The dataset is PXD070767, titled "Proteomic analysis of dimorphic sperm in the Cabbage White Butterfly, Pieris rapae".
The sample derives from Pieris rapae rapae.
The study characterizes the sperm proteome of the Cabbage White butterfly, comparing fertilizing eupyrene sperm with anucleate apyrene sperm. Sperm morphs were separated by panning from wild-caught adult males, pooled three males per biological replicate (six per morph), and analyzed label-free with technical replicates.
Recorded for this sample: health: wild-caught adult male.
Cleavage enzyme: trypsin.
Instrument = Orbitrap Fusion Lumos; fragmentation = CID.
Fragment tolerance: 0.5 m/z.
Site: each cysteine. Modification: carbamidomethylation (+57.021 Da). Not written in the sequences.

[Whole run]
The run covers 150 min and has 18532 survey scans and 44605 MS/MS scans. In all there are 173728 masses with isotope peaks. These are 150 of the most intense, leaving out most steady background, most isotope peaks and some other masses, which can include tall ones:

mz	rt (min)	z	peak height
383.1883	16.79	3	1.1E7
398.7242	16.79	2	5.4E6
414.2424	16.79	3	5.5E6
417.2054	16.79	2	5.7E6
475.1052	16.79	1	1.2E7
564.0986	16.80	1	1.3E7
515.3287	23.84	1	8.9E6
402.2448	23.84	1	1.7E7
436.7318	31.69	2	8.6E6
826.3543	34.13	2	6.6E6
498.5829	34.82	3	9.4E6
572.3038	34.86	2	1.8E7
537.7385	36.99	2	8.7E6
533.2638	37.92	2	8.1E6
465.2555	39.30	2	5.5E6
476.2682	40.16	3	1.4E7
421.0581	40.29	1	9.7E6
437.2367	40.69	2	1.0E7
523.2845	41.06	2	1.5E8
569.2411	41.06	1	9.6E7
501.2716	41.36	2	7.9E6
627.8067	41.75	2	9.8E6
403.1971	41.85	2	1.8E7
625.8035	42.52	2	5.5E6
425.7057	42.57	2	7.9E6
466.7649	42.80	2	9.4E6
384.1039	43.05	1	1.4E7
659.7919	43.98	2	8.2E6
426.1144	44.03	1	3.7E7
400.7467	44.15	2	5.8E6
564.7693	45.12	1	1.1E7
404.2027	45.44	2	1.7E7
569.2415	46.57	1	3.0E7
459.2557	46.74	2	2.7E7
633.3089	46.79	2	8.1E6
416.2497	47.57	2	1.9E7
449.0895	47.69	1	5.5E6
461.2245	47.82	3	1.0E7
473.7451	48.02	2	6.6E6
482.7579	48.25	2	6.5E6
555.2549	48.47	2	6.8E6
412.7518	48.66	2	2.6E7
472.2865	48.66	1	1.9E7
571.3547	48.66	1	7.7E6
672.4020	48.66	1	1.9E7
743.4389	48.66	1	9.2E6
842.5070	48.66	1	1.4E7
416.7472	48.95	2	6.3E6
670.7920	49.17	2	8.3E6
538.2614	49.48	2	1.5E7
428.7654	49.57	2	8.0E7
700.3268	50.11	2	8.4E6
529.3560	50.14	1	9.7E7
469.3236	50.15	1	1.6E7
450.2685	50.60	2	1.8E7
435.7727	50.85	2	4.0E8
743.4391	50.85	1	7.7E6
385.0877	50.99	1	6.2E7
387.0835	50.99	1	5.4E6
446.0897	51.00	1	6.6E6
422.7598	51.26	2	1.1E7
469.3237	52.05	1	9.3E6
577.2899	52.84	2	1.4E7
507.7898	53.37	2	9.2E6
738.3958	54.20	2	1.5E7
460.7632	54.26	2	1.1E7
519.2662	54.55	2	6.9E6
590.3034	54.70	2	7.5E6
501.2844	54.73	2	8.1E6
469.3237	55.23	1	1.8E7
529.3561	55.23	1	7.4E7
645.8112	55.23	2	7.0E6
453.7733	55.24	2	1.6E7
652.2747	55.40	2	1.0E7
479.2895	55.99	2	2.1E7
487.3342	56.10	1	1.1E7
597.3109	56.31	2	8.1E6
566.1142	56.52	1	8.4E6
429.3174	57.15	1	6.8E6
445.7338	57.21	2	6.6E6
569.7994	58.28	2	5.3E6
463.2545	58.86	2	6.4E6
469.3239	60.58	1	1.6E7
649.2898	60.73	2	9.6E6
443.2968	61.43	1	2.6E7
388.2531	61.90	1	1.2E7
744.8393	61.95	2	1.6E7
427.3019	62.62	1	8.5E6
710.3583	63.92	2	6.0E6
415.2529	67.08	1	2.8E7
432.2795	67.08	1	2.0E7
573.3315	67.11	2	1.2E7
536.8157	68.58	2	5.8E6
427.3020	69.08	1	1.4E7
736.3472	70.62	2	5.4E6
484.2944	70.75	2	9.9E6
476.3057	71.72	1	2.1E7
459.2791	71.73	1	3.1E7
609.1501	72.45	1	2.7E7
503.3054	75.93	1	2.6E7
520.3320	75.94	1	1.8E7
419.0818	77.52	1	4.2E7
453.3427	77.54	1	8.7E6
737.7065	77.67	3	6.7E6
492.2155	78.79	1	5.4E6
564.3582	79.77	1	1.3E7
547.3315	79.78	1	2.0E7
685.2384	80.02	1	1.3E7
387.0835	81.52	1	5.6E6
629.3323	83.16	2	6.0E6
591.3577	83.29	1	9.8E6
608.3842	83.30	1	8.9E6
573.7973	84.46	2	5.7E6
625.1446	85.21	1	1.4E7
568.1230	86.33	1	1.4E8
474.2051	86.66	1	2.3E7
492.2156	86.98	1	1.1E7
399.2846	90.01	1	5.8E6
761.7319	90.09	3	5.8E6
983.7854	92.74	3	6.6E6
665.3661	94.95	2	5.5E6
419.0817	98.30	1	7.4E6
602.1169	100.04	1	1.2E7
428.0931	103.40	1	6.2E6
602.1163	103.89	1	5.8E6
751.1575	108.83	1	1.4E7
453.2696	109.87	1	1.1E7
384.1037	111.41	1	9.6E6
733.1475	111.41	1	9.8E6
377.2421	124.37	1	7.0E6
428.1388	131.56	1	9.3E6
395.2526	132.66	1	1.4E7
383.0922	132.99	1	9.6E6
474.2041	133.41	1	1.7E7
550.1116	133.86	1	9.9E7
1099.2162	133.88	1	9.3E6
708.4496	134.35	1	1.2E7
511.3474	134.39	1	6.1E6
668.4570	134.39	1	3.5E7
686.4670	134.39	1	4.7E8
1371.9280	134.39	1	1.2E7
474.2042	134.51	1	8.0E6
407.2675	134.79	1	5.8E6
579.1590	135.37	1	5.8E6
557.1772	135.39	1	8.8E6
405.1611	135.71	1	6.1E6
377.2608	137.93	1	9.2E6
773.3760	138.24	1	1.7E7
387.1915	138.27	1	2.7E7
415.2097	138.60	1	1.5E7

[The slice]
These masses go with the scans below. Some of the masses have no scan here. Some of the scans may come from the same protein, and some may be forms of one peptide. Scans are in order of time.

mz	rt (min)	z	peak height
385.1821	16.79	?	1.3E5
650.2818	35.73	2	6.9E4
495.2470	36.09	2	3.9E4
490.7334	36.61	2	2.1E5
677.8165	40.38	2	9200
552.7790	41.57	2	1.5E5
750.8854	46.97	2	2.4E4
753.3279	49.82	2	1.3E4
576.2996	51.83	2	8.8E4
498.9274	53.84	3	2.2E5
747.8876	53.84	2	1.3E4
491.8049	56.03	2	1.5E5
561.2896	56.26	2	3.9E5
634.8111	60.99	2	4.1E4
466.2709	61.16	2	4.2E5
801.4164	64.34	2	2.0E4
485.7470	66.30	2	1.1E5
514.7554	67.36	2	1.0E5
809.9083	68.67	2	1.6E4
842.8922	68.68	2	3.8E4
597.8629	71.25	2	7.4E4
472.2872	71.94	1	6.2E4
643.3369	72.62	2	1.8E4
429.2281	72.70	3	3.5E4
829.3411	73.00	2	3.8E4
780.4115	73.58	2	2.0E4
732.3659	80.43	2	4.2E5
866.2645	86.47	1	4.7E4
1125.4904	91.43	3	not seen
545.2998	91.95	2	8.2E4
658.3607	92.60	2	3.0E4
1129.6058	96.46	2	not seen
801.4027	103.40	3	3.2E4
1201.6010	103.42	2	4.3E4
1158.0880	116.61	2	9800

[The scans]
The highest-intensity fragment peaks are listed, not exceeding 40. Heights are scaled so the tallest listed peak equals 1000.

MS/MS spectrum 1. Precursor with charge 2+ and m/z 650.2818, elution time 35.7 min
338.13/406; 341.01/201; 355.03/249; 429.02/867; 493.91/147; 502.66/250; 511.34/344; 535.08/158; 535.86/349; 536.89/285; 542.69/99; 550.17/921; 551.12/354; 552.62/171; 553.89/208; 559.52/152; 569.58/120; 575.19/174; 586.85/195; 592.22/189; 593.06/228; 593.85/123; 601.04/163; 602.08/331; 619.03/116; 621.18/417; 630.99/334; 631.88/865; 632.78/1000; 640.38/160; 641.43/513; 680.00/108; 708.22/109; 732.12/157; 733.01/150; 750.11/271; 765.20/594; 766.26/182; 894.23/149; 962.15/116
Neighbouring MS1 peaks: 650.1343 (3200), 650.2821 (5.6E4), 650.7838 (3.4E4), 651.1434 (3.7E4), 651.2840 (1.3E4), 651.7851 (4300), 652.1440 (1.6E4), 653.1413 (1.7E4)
Best hit: YDQQGSAPDYR [99%]
Interpreted peaks:
550.17  y4
765.20  y7
641.43  parent-H2O 2+
621.18  y5
338.13  y2
551.12  y4 isotope
511.34  y9 2+
750.11  b7
592.22  b5
766.26  y7 isotope
575.19  b5-NH3
535.08  b4
732.12  b7-H2O
962.15  b9
708.22  y6

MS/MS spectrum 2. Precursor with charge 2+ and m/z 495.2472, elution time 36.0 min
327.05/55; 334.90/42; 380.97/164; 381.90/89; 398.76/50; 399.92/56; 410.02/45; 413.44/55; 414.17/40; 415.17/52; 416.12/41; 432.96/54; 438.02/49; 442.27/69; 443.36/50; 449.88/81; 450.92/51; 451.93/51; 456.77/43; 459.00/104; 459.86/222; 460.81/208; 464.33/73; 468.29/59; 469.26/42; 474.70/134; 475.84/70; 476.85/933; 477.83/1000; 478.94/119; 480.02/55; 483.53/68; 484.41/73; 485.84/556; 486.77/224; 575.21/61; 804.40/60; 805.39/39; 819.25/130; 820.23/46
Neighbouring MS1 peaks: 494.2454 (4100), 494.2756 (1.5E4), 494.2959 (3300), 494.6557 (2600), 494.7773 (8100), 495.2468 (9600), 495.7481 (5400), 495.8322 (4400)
Best hit: VADEAELSR [90%]
Interpreted peaks:
819.25  y7
575.21  y5
415.17  b4
820.23  y7 isotope

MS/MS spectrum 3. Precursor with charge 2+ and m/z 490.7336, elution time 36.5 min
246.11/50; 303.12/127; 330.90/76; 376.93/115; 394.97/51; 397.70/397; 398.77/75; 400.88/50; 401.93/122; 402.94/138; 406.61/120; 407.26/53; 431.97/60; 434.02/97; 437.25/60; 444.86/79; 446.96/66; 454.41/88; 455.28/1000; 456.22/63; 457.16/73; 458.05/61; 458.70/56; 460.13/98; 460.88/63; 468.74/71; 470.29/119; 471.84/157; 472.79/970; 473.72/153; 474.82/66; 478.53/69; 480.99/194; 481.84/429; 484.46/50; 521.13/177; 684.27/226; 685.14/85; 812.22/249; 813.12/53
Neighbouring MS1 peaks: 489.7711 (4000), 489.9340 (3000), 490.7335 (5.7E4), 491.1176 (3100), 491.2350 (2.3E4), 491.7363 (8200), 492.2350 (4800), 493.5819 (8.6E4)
Best hit: APQYSMGAR [99%]
Interpreted peaks:
455.28  y8 2+
481.84  parent-H2O 2+
397.70  y7-H2O 2+
812.22  y7
684.27  y6
521.13  y5
303.12  y3
406.61  y7 2+
460.13  b4
434.02  y4
685.14  y6 isotope
813.12  y7 isotope
246.11  y2

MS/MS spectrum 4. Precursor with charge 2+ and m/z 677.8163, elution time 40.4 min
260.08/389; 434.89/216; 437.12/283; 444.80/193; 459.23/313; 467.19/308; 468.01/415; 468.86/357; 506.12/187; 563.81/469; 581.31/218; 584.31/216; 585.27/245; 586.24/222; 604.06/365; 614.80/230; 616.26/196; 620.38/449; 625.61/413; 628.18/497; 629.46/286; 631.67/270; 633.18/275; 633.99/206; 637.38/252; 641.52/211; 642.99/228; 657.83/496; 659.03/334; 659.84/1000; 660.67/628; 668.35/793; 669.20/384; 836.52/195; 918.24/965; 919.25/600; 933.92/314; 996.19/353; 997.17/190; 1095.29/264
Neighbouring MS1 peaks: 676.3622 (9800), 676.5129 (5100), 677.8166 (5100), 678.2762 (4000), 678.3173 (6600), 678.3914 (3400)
Best hit: not identified

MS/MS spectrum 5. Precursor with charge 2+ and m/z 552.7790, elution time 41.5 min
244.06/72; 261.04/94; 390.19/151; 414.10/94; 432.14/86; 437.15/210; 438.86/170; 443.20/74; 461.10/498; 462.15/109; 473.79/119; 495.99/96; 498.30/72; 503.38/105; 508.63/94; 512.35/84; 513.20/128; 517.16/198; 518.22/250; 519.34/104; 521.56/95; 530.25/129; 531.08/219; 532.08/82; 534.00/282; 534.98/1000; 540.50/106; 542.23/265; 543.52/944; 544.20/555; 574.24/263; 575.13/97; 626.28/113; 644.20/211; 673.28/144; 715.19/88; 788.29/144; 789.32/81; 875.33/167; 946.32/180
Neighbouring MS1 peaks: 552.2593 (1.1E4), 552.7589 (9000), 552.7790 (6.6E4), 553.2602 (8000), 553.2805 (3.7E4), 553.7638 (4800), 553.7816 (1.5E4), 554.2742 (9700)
Best hit: ASASDVLAENK [99%]
Interpreted peaks:
543.52  parent-H2O 2+
461.10  y4
574.24  y5
531.08  b6
644.20  b7
517.16  y10 2+
946.32  y9
875.33  y8
390.19  y3
788.29  y7
673.28  y6
513.20  b6-H2O
473.79  y9 2+
626.28  b7-H2O
462.15  y4 isotope
575.13  y5 isotope
261.04  y2
414.10  b5-H2O
715.19  b8
432.14  b5
532.08  b6 isotope
789.32  y7 isotope
443.20  y4-H2O
244.06  y2-NH3

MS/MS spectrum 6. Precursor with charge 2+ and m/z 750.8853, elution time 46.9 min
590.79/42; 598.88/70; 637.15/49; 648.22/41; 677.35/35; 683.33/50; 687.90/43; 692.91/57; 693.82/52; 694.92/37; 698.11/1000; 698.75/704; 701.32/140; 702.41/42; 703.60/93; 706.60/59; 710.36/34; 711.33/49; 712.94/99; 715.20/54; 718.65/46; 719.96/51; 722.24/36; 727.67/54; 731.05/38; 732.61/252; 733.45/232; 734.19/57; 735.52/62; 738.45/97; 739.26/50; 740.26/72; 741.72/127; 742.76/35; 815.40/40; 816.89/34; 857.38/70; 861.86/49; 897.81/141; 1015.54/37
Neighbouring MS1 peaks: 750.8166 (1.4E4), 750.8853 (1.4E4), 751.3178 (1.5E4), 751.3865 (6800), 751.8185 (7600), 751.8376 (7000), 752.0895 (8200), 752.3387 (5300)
Best hit: VPSTTLNQDEAVAR [90%]
Interpreted peaks:
701.32  y13 2+
741.72  parent-H2O 2+
1015.54  y9

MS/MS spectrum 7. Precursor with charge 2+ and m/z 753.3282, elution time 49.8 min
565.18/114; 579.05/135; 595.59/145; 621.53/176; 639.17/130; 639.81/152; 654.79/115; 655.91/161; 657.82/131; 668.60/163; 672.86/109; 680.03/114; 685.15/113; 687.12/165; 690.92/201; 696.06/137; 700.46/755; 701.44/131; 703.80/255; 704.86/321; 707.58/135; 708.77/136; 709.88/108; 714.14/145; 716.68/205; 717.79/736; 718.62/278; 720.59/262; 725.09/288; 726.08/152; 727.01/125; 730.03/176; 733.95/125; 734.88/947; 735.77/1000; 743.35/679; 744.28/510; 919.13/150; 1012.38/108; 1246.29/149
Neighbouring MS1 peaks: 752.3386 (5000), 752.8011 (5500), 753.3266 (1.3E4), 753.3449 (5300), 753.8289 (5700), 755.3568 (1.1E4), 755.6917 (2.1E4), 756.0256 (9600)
Best hit: VCYAACTDGAVYR [90%]
Interpreted peaks:
725.09  b6
703.80  y12 2+
726.08  b6 isotope
565.18  b5 or y5
1012.38  y9

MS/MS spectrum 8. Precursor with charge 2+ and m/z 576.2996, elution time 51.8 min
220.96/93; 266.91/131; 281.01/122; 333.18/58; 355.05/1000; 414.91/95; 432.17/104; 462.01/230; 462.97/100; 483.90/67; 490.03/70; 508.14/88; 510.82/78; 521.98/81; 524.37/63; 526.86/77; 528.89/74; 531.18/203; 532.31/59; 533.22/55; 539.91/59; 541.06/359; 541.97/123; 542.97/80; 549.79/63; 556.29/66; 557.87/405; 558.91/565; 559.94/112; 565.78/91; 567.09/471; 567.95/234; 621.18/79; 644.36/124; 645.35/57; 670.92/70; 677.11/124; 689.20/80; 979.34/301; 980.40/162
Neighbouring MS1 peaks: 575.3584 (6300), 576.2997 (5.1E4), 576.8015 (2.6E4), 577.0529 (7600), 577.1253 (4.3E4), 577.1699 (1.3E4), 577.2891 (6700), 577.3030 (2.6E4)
Best hit: TADGYIVVEGK [99%]
Interpreted peaks:
567.09  parent-H2O 2+
979.34  y9
531.18  y5
980.40  y9 isotope
644.36  y6
432.17  y4
508.14  b5
621.18  b6
532.31  y5 isotope
333.18  y3
645.35  y6 isotope

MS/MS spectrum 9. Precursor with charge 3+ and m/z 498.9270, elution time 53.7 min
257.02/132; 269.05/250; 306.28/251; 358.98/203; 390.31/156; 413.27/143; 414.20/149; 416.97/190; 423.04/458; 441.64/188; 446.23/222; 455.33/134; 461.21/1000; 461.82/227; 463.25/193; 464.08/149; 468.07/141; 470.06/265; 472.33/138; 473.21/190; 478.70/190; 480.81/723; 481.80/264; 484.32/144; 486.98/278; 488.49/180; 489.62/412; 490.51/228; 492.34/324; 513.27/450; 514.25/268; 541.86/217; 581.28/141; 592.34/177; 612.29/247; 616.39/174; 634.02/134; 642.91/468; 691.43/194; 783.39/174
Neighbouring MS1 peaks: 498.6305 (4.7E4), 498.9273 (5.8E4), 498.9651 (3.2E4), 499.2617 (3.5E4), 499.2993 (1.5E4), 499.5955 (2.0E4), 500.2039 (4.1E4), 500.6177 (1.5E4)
Best hit: LPTTVGFPAHDPSR [99%]
Interpreted peaks:
461.21  y13 3+
642.91  y12 2+
492.34  y9 2+
306.28  y5 2+
541.86  y10 2+
358.98  b7 2+ or y3
691.43  y13 2+
592.34  y11 2+
390.31  y7 2+
413.27  b4

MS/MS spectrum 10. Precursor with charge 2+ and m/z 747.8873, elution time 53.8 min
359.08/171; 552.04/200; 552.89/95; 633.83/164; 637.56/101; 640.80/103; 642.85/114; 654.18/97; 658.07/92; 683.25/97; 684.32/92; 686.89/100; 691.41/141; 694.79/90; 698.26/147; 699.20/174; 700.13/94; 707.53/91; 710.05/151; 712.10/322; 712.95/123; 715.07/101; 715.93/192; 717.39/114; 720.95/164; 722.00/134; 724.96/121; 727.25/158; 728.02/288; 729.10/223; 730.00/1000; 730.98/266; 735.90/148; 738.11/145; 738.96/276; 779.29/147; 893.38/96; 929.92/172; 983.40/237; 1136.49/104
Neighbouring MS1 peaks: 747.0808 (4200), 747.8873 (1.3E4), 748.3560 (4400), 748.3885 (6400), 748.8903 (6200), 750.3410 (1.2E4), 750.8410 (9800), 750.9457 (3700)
Best hit: LPTTVGFPAHDPSR [90%]
Interpreted peaks:
738.96  parent-H2O 2+
983.40  y9
359.08  y3
698.26  b7-H2O
779.29  y7
691.41  y13 2+
642.85  y12 2+
1136.49  b11

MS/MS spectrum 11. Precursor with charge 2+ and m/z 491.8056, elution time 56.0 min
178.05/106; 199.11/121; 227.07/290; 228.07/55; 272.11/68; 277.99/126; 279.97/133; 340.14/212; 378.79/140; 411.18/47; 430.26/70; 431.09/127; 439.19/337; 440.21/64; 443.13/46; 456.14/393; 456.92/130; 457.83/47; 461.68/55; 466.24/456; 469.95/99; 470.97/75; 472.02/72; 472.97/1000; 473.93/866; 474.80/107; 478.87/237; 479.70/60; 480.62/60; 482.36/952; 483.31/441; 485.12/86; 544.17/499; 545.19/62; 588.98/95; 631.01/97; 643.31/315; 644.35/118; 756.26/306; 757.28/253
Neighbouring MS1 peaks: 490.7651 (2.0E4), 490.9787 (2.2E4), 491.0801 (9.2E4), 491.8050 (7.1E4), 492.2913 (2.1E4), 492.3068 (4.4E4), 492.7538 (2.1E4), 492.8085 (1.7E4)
Best hit: ILLVGTNPR [60%]
Interpreted peaks:
482.36  parent-H2O 2+
544.17  y5
439.19  b4
643.31  y6
756.26  y7
227.07  b2
340.14  b3
378.79  y7 2+
199.11  a2
644.35  y6 isotope
272.11  y2
440.21  b4 isotope
545.19  y5 isotope
411.18  a4

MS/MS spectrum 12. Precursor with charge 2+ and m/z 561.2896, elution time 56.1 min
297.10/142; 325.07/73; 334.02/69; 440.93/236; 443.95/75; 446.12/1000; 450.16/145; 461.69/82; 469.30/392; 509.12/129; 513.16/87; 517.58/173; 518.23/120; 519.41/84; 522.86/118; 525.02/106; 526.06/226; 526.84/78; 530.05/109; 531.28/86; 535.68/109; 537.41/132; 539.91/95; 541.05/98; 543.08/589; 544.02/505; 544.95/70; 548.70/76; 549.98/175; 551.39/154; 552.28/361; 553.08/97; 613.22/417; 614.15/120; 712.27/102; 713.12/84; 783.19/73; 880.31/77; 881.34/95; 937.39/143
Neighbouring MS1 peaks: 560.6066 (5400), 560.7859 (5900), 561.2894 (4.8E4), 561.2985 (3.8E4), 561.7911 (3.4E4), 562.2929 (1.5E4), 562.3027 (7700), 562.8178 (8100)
Best hit: SPGPAVYFQR [99%]
Interpreted peaks:
613.22  y4
469.30  y8 2+
552.28  parent-H2O 2+
440.93  y7 2+
450.16  y3
937.39  y8
509.12  b6
614.15  y4 isotope
712.27  y5
880.31  y7
783.19  y6

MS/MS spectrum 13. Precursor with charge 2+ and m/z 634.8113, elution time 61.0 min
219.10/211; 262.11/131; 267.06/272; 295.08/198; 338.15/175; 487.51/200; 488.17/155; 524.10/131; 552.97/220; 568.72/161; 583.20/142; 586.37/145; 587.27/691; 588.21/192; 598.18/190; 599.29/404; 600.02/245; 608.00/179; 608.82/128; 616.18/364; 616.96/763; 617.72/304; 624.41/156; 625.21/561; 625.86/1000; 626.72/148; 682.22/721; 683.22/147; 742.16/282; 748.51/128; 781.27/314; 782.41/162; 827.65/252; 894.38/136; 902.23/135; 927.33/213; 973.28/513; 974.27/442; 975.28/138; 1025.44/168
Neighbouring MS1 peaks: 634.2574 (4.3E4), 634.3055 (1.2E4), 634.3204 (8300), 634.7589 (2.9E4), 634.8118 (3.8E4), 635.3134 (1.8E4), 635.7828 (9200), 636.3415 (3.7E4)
Best hit: GGEMLVGTYVDK [99%]
Interpreted peaks:
625.86  parent-H2O 2+
682.22  y6
587.27  b6
625.21  y5
781.27  y7
588.21  b6 isotope
1025.44  y9
782.41  y7 isotope
568.72  y10-H2O 2+
488.17  b5
683.22  y6 isotope
894.38  y8
524.10  y4
262.11  y2

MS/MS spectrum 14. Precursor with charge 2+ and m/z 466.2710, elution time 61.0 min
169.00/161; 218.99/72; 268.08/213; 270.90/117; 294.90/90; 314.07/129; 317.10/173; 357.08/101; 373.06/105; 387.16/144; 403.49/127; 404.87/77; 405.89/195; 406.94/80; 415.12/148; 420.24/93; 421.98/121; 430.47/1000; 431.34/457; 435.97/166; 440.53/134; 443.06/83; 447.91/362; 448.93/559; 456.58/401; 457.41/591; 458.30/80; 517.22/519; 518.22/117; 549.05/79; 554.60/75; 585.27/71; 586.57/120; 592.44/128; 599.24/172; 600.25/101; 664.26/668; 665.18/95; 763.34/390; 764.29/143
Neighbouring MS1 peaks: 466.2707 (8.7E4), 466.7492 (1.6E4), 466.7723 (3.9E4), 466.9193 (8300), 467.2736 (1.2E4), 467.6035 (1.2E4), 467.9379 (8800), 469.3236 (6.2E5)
Best hit: APVFSLAAR [98%]
Interpreted peaks:
664.26  y6
457.41  parent-H2O 2+
517.22  y5
763.34  y7
268.08  b3
317.10  y3
169.00  b2
415.12  b4
387.16  a4
764.29  y7 isotope
518.22  y5 isotope
665.18  y6 isotope

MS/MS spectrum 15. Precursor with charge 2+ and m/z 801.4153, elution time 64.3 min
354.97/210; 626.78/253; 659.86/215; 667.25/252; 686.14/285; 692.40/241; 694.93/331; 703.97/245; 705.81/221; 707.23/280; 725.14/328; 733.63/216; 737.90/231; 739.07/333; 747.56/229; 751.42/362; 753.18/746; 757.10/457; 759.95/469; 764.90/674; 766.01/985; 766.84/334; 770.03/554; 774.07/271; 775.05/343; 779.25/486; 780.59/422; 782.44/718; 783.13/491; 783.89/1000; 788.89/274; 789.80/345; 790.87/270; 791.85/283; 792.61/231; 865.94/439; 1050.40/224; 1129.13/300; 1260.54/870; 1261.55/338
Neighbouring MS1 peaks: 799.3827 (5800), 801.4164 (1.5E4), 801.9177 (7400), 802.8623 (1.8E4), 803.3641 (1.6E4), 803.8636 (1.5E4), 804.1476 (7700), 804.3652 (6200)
Best hit: VNQPIQVYELDQR [90%]
Interpreted peaks:
1260.54  y10
779.25  b7
1261.55  y10 isotope
694.93  y11 2+
686.14  y11-H2O 2+
1050.40  y8

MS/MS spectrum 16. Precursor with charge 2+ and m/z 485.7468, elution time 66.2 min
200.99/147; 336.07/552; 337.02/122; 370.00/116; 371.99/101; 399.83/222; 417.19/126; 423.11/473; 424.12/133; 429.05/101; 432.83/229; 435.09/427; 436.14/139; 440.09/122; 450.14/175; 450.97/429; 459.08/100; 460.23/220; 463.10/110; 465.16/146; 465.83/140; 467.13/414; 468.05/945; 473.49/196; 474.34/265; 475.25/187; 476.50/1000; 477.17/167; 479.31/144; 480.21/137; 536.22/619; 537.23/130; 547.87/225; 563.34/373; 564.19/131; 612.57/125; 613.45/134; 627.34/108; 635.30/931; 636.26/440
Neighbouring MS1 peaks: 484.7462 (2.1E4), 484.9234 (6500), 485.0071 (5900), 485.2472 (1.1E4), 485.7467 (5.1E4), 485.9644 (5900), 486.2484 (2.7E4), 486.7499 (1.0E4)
Best hit: DGYVIFEK [98%]
Interpreted peaks:
476.50  parent-H2O 2+
635.30  y5
536.22  y4
336.07  b3
423.11  y3
636.26  y5 isotope
435.09  b4
399.83  y6 2+
436.14  b4 isotope
424.12  y3 isotope
537.23  y4 isotope
417.19  b4-H2O

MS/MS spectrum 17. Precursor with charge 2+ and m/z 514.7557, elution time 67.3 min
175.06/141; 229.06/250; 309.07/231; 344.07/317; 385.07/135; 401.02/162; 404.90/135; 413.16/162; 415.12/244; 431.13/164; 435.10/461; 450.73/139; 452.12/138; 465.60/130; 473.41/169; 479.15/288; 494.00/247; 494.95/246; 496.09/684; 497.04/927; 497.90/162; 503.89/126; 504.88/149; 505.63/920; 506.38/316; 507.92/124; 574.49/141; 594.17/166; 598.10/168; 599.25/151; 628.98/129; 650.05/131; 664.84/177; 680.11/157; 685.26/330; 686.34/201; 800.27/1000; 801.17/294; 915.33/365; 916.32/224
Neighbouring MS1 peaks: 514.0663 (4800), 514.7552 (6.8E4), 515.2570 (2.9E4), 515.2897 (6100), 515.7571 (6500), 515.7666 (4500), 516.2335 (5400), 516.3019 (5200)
Best hit: IDDSYFLR [90%]
Interpreted peaks:
800.27  y6
505.63  parent-H2O 2+
435.10  y3
915.33  y7
685.26  y5
344.07  b3
801.17  y6 isotope
229.06  b2
916.32  y7 isotope
594.17  b5
431.13  b4
413.16  b4-H2O
175.06  y1

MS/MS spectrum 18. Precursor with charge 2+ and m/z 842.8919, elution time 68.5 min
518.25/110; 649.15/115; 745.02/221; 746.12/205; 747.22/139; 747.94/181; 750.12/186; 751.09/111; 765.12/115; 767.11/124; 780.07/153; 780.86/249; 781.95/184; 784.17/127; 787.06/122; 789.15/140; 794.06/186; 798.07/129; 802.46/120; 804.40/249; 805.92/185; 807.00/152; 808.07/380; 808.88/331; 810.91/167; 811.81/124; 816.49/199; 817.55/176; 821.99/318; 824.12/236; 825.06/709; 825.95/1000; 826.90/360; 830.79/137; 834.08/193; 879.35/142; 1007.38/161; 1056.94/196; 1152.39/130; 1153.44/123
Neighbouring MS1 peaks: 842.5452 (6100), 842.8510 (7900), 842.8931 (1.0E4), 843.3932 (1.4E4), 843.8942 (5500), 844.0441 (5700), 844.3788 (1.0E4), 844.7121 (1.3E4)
Best hit: FASQVCGMDVLGTSGR [60%]
Interpreted peaks:
804.40  y8
834.08  parent-H2O 2+
1152.39  y11

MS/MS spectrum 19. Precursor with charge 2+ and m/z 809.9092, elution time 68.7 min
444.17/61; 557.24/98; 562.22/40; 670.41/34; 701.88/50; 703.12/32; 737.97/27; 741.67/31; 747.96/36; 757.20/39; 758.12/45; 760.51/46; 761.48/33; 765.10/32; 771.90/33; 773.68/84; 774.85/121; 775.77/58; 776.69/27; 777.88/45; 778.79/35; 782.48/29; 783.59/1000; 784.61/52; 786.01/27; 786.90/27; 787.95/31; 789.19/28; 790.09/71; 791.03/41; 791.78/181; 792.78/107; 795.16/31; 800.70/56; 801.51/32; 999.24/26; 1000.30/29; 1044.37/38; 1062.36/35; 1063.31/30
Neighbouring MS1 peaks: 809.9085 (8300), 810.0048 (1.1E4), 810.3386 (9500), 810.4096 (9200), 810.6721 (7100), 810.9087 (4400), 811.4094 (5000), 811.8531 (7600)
Best hit: SELSSDGCLIITAPR [90%]
Interpreted peaks:
783.59  y7
557.24  y5
444.17  y4
784.61  y7 isotope
1044.37  b10-H2O
1062.36  b10
670.41  y6
1063.31  b10 isotope

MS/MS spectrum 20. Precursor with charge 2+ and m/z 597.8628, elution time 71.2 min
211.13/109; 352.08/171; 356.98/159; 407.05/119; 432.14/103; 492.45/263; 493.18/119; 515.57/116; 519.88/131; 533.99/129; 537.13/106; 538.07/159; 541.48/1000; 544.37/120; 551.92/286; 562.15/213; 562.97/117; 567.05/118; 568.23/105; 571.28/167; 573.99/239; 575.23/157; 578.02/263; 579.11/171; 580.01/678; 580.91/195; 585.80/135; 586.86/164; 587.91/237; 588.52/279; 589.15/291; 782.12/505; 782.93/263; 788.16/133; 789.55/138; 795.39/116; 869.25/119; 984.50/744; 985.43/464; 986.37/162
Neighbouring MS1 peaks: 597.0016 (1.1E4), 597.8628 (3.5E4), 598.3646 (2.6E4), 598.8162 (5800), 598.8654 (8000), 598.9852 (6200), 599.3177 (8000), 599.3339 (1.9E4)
Best hit: none found

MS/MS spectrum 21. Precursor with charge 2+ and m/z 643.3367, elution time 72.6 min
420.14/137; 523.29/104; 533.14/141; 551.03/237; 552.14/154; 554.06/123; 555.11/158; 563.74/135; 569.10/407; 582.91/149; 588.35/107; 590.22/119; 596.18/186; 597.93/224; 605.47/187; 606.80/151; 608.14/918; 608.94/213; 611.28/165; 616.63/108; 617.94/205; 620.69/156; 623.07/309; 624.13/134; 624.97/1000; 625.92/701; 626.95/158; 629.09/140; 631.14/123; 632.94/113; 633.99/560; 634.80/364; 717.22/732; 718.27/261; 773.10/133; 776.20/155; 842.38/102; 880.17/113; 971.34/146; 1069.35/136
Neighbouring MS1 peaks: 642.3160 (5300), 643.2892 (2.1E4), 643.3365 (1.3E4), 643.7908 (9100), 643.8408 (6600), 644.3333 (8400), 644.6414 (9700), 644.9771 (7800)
Best hit: SEVEYYALLAK [90%]
Interpreted peaks:
608.14  b5
633.99  parent-H2O 2+
590.22  b5-H2O
842.38  b7

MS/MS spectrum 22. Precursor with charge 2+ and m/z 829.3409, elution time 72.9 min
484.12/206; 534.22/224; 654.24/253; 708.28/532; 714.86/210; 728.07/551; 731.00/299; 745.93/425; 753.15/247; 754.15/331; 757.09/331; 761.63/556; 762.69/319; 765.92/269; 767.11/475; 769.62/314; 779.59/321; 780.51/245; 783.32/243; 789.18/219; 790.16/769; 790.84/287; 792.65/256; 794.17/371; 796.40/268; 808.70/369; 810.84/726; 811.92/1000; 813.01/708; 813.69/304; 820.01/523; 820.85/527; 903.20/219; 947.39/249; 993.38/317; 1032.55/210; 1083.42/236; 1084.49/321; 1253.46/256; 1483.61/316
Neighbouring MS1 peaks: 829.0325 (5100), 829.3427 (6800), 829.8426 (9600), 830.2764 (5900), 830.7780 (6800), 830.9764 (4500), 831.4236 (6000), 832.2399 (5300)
Best hit: DCEGINNEFMLCR [35%]
Interpreted peaks:
708.28  y5-H2O
820.01  parent-H2O 2+
1483.61  b12
1253.46  y10
1083.42  y8

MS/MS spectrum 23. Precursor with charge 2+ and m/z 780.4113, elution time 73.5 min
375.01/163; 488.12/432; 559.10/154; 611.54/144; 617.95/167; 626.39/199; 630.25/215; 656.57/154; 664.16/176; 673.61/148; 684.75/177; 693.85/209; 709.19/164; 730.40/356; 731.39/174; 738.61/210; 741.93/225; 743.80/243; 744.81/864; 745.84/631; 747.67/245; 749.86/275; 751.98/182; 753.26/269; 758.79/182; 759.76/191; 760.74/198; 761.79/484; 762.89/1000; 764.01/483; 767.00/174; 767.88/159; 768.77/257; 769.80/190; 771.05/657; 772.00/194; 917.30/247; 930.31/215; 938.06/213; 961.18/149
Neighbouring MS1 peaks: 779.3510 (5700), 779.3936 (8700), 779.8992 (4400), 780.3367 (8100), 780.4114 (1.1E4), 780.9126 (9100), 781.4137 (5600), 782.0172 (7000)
Best hit: ITQSSINWAAIAER [99%]
Interpreted peaks:
771.05  parent-H2O 2+
488.12  y4
630.25  y6 or b6
930.31  b8 or y8
375.01  y3
559.10  y5

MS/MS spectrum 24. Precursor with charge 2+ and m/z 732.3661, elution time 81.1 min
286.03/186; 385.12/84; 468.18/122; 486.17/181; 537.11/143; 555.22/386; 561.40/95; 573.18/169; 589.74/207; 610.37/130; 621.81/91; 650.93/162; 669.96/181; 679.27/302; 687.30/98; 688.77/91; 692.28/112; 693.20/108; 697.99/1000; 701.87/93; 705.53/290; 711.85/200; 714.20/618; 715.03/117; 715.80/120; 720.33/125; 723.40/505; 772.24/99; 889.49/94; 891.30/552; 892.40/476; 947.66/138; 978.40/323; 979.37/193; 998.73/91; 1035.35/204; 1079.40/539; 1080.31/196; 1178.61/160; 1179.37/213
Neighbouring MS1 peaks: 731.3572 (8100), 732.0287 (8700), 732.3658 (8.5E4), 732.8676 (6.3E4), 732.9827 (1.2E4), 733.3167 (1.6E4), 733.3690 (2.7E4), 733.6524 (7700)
Best hit: DGIVTSPAWSFGAR [99%]
Interpreted peaks:
891.30  y8
1079.40  y10
723.40  parent-H2O 2+
555.22  b6-H2O
978.40  y9
589.74  y11 2+
1080.31  y10 isotope
979.37  y9 isotope
286.03  b3
486.17  b5
573.18  b6
1178.61  y11
537.11  y5
468.18  b5-H2O
385.12  b4

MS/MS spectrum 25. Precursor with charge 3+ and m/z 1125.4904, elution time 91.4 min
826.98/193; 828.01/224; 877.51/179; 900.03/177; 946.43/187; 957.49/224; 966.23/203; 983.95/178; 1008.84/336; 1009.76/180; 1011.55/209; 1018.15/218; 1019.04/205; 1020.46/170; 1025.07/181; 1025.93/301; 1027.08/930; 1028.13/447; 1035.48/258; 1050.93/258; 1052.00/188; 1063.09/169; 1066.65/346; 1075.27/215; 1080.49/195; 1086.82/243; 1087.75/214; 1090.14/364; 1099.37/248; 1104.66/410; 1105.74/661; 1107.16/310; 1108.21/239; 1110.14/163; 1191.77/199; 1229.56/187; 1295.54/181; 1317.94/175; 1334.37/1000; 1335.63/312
Best hit: none found

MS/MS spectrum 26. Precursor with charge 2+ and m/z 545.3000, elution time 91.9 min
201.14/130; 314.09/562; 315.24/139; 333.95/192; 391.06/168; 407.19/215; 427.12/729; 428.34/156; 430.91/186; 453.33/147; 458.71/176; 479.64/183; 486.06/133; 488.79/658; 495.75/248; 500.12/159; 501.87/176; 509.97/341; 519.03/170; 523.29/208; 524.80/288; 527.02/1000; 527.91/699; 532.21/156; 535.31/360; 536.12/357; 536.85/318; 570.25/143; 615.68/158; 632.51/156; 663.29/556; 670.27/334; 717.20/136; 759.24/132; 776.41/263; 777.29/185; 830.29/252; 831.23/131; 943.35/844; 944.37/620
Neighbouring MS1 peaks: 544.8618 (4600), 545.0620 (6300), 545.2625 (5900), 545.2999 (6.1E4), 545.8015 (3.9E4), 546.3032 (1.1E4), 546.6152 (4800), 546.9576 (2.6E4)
Best hit: [Acetyl]-AAEIQQFIK [99%]
Interpreted peaks:
943.35  b8
427.12  b4
488.79  y8 2+
944.37  b8 isotope
314.09  b3
663.29  y5
535.31  y4
776.41  y6
830.29  b7
407.19  y3
453.33  y7 2+
831.23  b7 isotope

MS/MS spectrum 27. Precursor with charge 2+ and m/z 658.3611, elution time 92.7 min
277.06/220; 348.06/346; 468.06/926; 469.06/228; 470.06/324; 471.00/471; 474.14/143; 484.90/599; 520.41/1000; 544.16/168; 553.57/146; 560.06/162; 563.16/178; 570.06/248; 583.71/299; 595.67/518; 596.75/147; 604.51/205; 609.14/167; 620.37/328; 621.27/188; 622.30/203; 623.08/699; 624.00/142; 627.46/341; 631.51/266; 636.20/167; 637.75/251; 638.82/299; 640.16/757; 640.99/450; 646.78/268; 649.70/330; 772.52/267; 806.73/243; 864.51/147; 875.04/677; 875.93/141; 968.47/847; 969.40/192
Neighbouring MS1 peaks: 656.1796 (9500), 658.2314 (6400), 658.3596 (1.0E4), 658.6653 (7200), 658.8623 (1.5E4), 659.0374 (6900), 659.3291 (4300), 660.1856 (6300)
Best hit: FEAPVLNAWIR [35%]
Interpreted peaks:
520.41  y9 2+
968.47  y8
484.90  y8 2+
348.06  b3
649.70  parent-H2O 2+
772.52  y6
277.06  b2
969.40  y8 isotope
544.16  b5
474.14  y3

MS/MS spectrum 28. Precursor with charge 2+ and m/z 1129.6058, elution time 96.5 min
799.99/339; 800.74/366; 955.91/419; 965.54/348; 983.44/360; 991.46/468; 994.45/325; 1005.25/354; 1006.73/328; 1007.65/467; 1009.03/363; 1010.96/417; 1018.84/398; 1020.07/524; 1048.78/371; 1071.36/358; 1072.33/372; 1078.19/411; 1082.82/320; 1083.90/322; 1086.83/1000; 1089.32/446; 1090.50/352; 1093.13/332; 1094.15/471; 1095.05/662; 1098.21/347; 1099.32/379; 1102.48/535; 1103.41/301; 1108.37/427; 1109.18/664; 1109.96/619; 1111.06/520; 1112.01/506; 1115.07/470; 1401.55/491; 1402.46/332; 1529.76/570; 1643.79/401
Best hit: SGGEAGGVIQGTASEATLVALLGAK at M+1 [45%]
Interpreted peaks:
1529.76  y16
1401.55  y15
1402.46  y15 isotope

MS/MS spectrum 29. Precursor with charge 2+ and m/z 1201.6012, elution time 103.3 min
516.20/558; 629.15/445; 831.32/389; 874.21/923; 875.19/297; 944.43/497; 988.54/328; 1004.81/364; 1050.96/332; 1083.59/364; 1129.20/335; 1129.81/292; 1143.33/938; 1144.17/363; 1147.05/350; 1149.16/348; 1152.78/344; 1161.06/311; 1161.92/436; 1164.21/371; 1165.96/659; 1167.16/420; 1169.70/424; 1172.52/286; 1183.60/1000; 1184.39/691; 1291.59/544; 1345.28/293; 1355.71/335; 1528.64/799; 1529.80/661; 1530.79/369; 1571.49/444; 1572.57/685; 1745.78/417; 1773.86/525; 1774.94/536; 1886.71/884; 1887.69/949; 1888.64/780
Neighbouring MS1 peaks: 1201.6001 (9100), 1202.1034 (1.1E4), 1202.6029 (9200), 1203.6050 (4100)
Best hit: VCTLAITDPGDSDIITTLPEATV [90%]
Interpreted peaks:
1887.69  b18 isotope
1143.33  b11
874.21  b8
1886.71  b18
1528.64  y15
1529.80  y15 isotope
516.20  y5
1774.94  b17 isotope
1773.86  b17
944.43  y9
629.15  y6
1571.49  b15
831.32  y8
1144.17  b11 isotope
875.19  b8 isotope
1345.28  b13
1172.52  y11

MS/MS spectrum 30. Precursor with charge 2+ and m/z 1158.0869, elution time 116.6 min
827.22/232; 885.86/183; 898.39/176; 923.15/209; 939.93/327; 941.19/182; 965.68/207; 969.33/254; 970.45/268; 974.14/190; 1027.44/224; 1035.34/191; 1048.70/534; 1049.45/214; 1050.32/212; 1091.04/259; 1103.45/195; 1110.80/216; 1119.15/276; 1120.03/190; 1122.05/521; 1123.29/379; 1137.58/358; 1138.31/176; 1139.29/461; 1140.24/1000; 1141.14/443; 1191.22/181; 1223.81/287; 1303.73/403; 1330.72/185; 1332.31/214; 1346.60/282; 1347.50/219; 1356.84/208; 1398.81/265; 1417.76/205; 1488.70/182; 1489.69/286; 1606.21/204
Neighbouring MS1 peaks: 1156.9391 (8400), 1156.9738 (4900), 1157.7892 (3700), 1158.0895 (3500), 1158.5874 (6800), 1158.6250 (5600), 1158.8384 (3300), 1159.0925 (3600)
Best hit: LADANEGGVAAGLGALDSPYLLDL [90%]
Interpreted peaks:
1048.70  y9
1139.29  b13
1346.60  y13
969.33  b11
827.22  b9
1347.50  y13 isotope
1417.76  y14
941.19  a11
1488.70  y15
898.39  b10

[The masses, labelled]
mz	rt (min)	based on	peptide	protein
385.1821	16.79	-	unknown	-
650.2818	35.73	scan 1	YDQQGSAPDYR	Aromatic-L-amino-acid decarboxylase (A0A220K8N1)
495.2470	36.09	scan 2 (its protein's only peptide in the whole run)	VADEAELSR	Proteasome subunit alpha type (A0A9P0T9P4) (rests on one peptide)
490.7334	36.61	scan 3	APQYSMGAR	Outer dense fiber protein 3B (A0A821Y6J0)
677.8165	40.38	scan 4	unknown	-
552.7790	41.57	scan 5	ASASDVLAENK	Aromatic-L-amino-acid decarboxylase (A0A220K8N1)
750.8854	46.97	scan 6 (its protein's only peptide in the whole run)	VPSTTLNQDEAVAR	97 kDa heat shock protein (A0A9P0XG11) (rests on one peptide)
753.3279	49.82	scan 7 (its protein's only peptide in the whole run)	VCYAACTDGAVYR	Uncharacterized protein (A0A9P0XER0) (rests on one peptide)
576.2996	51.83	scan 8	TADGYIVVEGK	SHSP domain-containing protein (A0A9P0XIZ0)
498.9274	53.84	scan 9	LPTTVGFPAHDPSR	a variant or close relative of Outer dense fiber protein 3B (A0A821Y6J0)
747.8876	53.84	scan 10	LPTTVGFPAHDPSR	a variant or close relative of Outer dense fiber protein 3B (A0A821Y6J0)
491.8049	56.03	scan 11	ILLVGTNPR (uncertain)	NADH-ubiquinone oxidoreductase 75 kDa subunit, mitochondrial (A0A9P0T6F0), if the peptide is right
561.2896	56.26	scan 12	SPGPAVYFQR	Outer dense fiber protein 3B (A0A821Y6J0)
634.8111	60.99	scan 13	GGEMLVGTYVDK	NADH-ubiquinone oxidoreductase 75 kDa subunit, mitochondrial (A0A9P0T6F0)
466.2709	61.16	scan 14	APVFSLAAR	Outer dense fiber protein 3B (A0A821Y6J0)
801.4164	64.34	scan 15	VNQPIQVYELDQR	Glutaredoxin-2, mitochondrial (A0A9P0XBF0)
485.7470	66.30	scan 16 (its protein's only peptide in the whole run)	DGYVIFEK	Uncharacterized protein (A0A9P0SYN5) (rests on one peptide)
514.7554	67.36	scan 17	IDDSYFLR	Aromatic-L-amino-acid decarboxylase (A0A220K8N1)
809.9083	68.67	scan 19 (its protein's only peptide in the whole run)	SELSSDGCLIITAPR	SHSP domain-containing protein (A0A9P0TL05) (rests on one peptide)
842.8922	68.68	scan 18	FASQVCGMDVLGTSGR (uncertain)	NADH-ubiquinone oxidoreductase 75 kDa subunit, mitochondrial (A0A9P0T6F0), if the peptide is right
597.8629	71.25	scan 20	unknown	-
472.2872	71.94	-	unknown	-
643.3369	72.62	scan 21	SEVEYYALLAK	Large ribosomal subunit protein eL30 (A0A9P0TLP9)
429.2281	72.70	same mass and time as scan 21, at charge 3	SEVEYYALLAK	Large ribosomal subunit protein eL30 (A0A9P0TLP9)
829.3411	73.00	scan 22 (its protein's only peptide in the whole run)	DCEGINNEFMLCR (only a guess)	NADH dehydrogenase [ubiquinone] 1 alpha subcomplex subunit 8 (A0A821VSZ8), if the peptide is right (rests on one peptide)
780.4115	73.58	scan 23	ITQSSINWAAIAER	ATP synthase subunit d, mitochondrial (A0A9P0TT67)
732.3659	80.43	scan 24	DGIVTSPAWSFGAR	a variant or close relative of Outer dense fiber protein 3B (A0A821Y6J0)
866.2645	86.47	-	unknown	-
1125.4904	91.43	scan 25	unknown	-
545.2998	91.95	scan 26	[Acetyl]-AAEIQQFIK	Glutaredoxin-2, mitochondrial (A0A9P0XBF0)
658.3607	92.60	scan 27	FEAPVLNAWIR (only a guess)	NADH-ubiquinone oxidoreductase 75 kDa subunit, mitochondrial (A0A9P0T6F0), if the peptide is right
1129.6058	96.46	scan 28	SGGEAGGVIQGTASEATLVALLGAK at M+1 (only a guess)	Aromatic-L-amino-acid decarboxylase (A0A220K8N1), if the peptide is right
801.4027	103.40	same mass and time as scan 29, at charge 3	VCTLAITDPGDSDIITTLPEATV	Large ribosomal subunit protein eL30 (A0A9P0TLP9)
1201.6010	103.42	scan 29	VCTLAITDPGDSDIITTLPEATV	Large ribosomal subunit protein eL30 (A0A9P0TLP9)
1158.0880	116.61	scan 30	LADANEGGVAAGLGALDSPYLLDL	Glutathione synthetase (A0A821SEX1)

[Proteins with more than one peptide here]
- Scans 1, 5 and 17: 3 peptides of Aromatic-L-amino-acid decarboxylase (A0A220K8N1, Pieris rapae). These scans cover residues 335-345, 438-445 and 467-477 of its 477 residues. Scan 28 may belong here too.
- Scans 3, 9, 10, 12, 14 and 24: 5 peptides of Outer dense fiber protein 3B (PMACD_LOCUS16251, A0A821Y6J0, Pieris macdunnoughi) or of its close relatives.
- Scans 15 and 26: 2 peptides of Glutaredoxin-2, mitochondrial (PIBRA_LOCUS6658, A0A9P0XBF0, Pieris brassicae). These scans cover residues 2-10 and 39-51 of its 101 residues.
- Scans 21 and 29: 2 peptides of Large ribosomal subunit protein eL30 (PIBRA_LOCUS7426, A0A9P0TLP9, Pieris brassicae). These scans cover residues 58-68 and 91-113 of its 113 residues.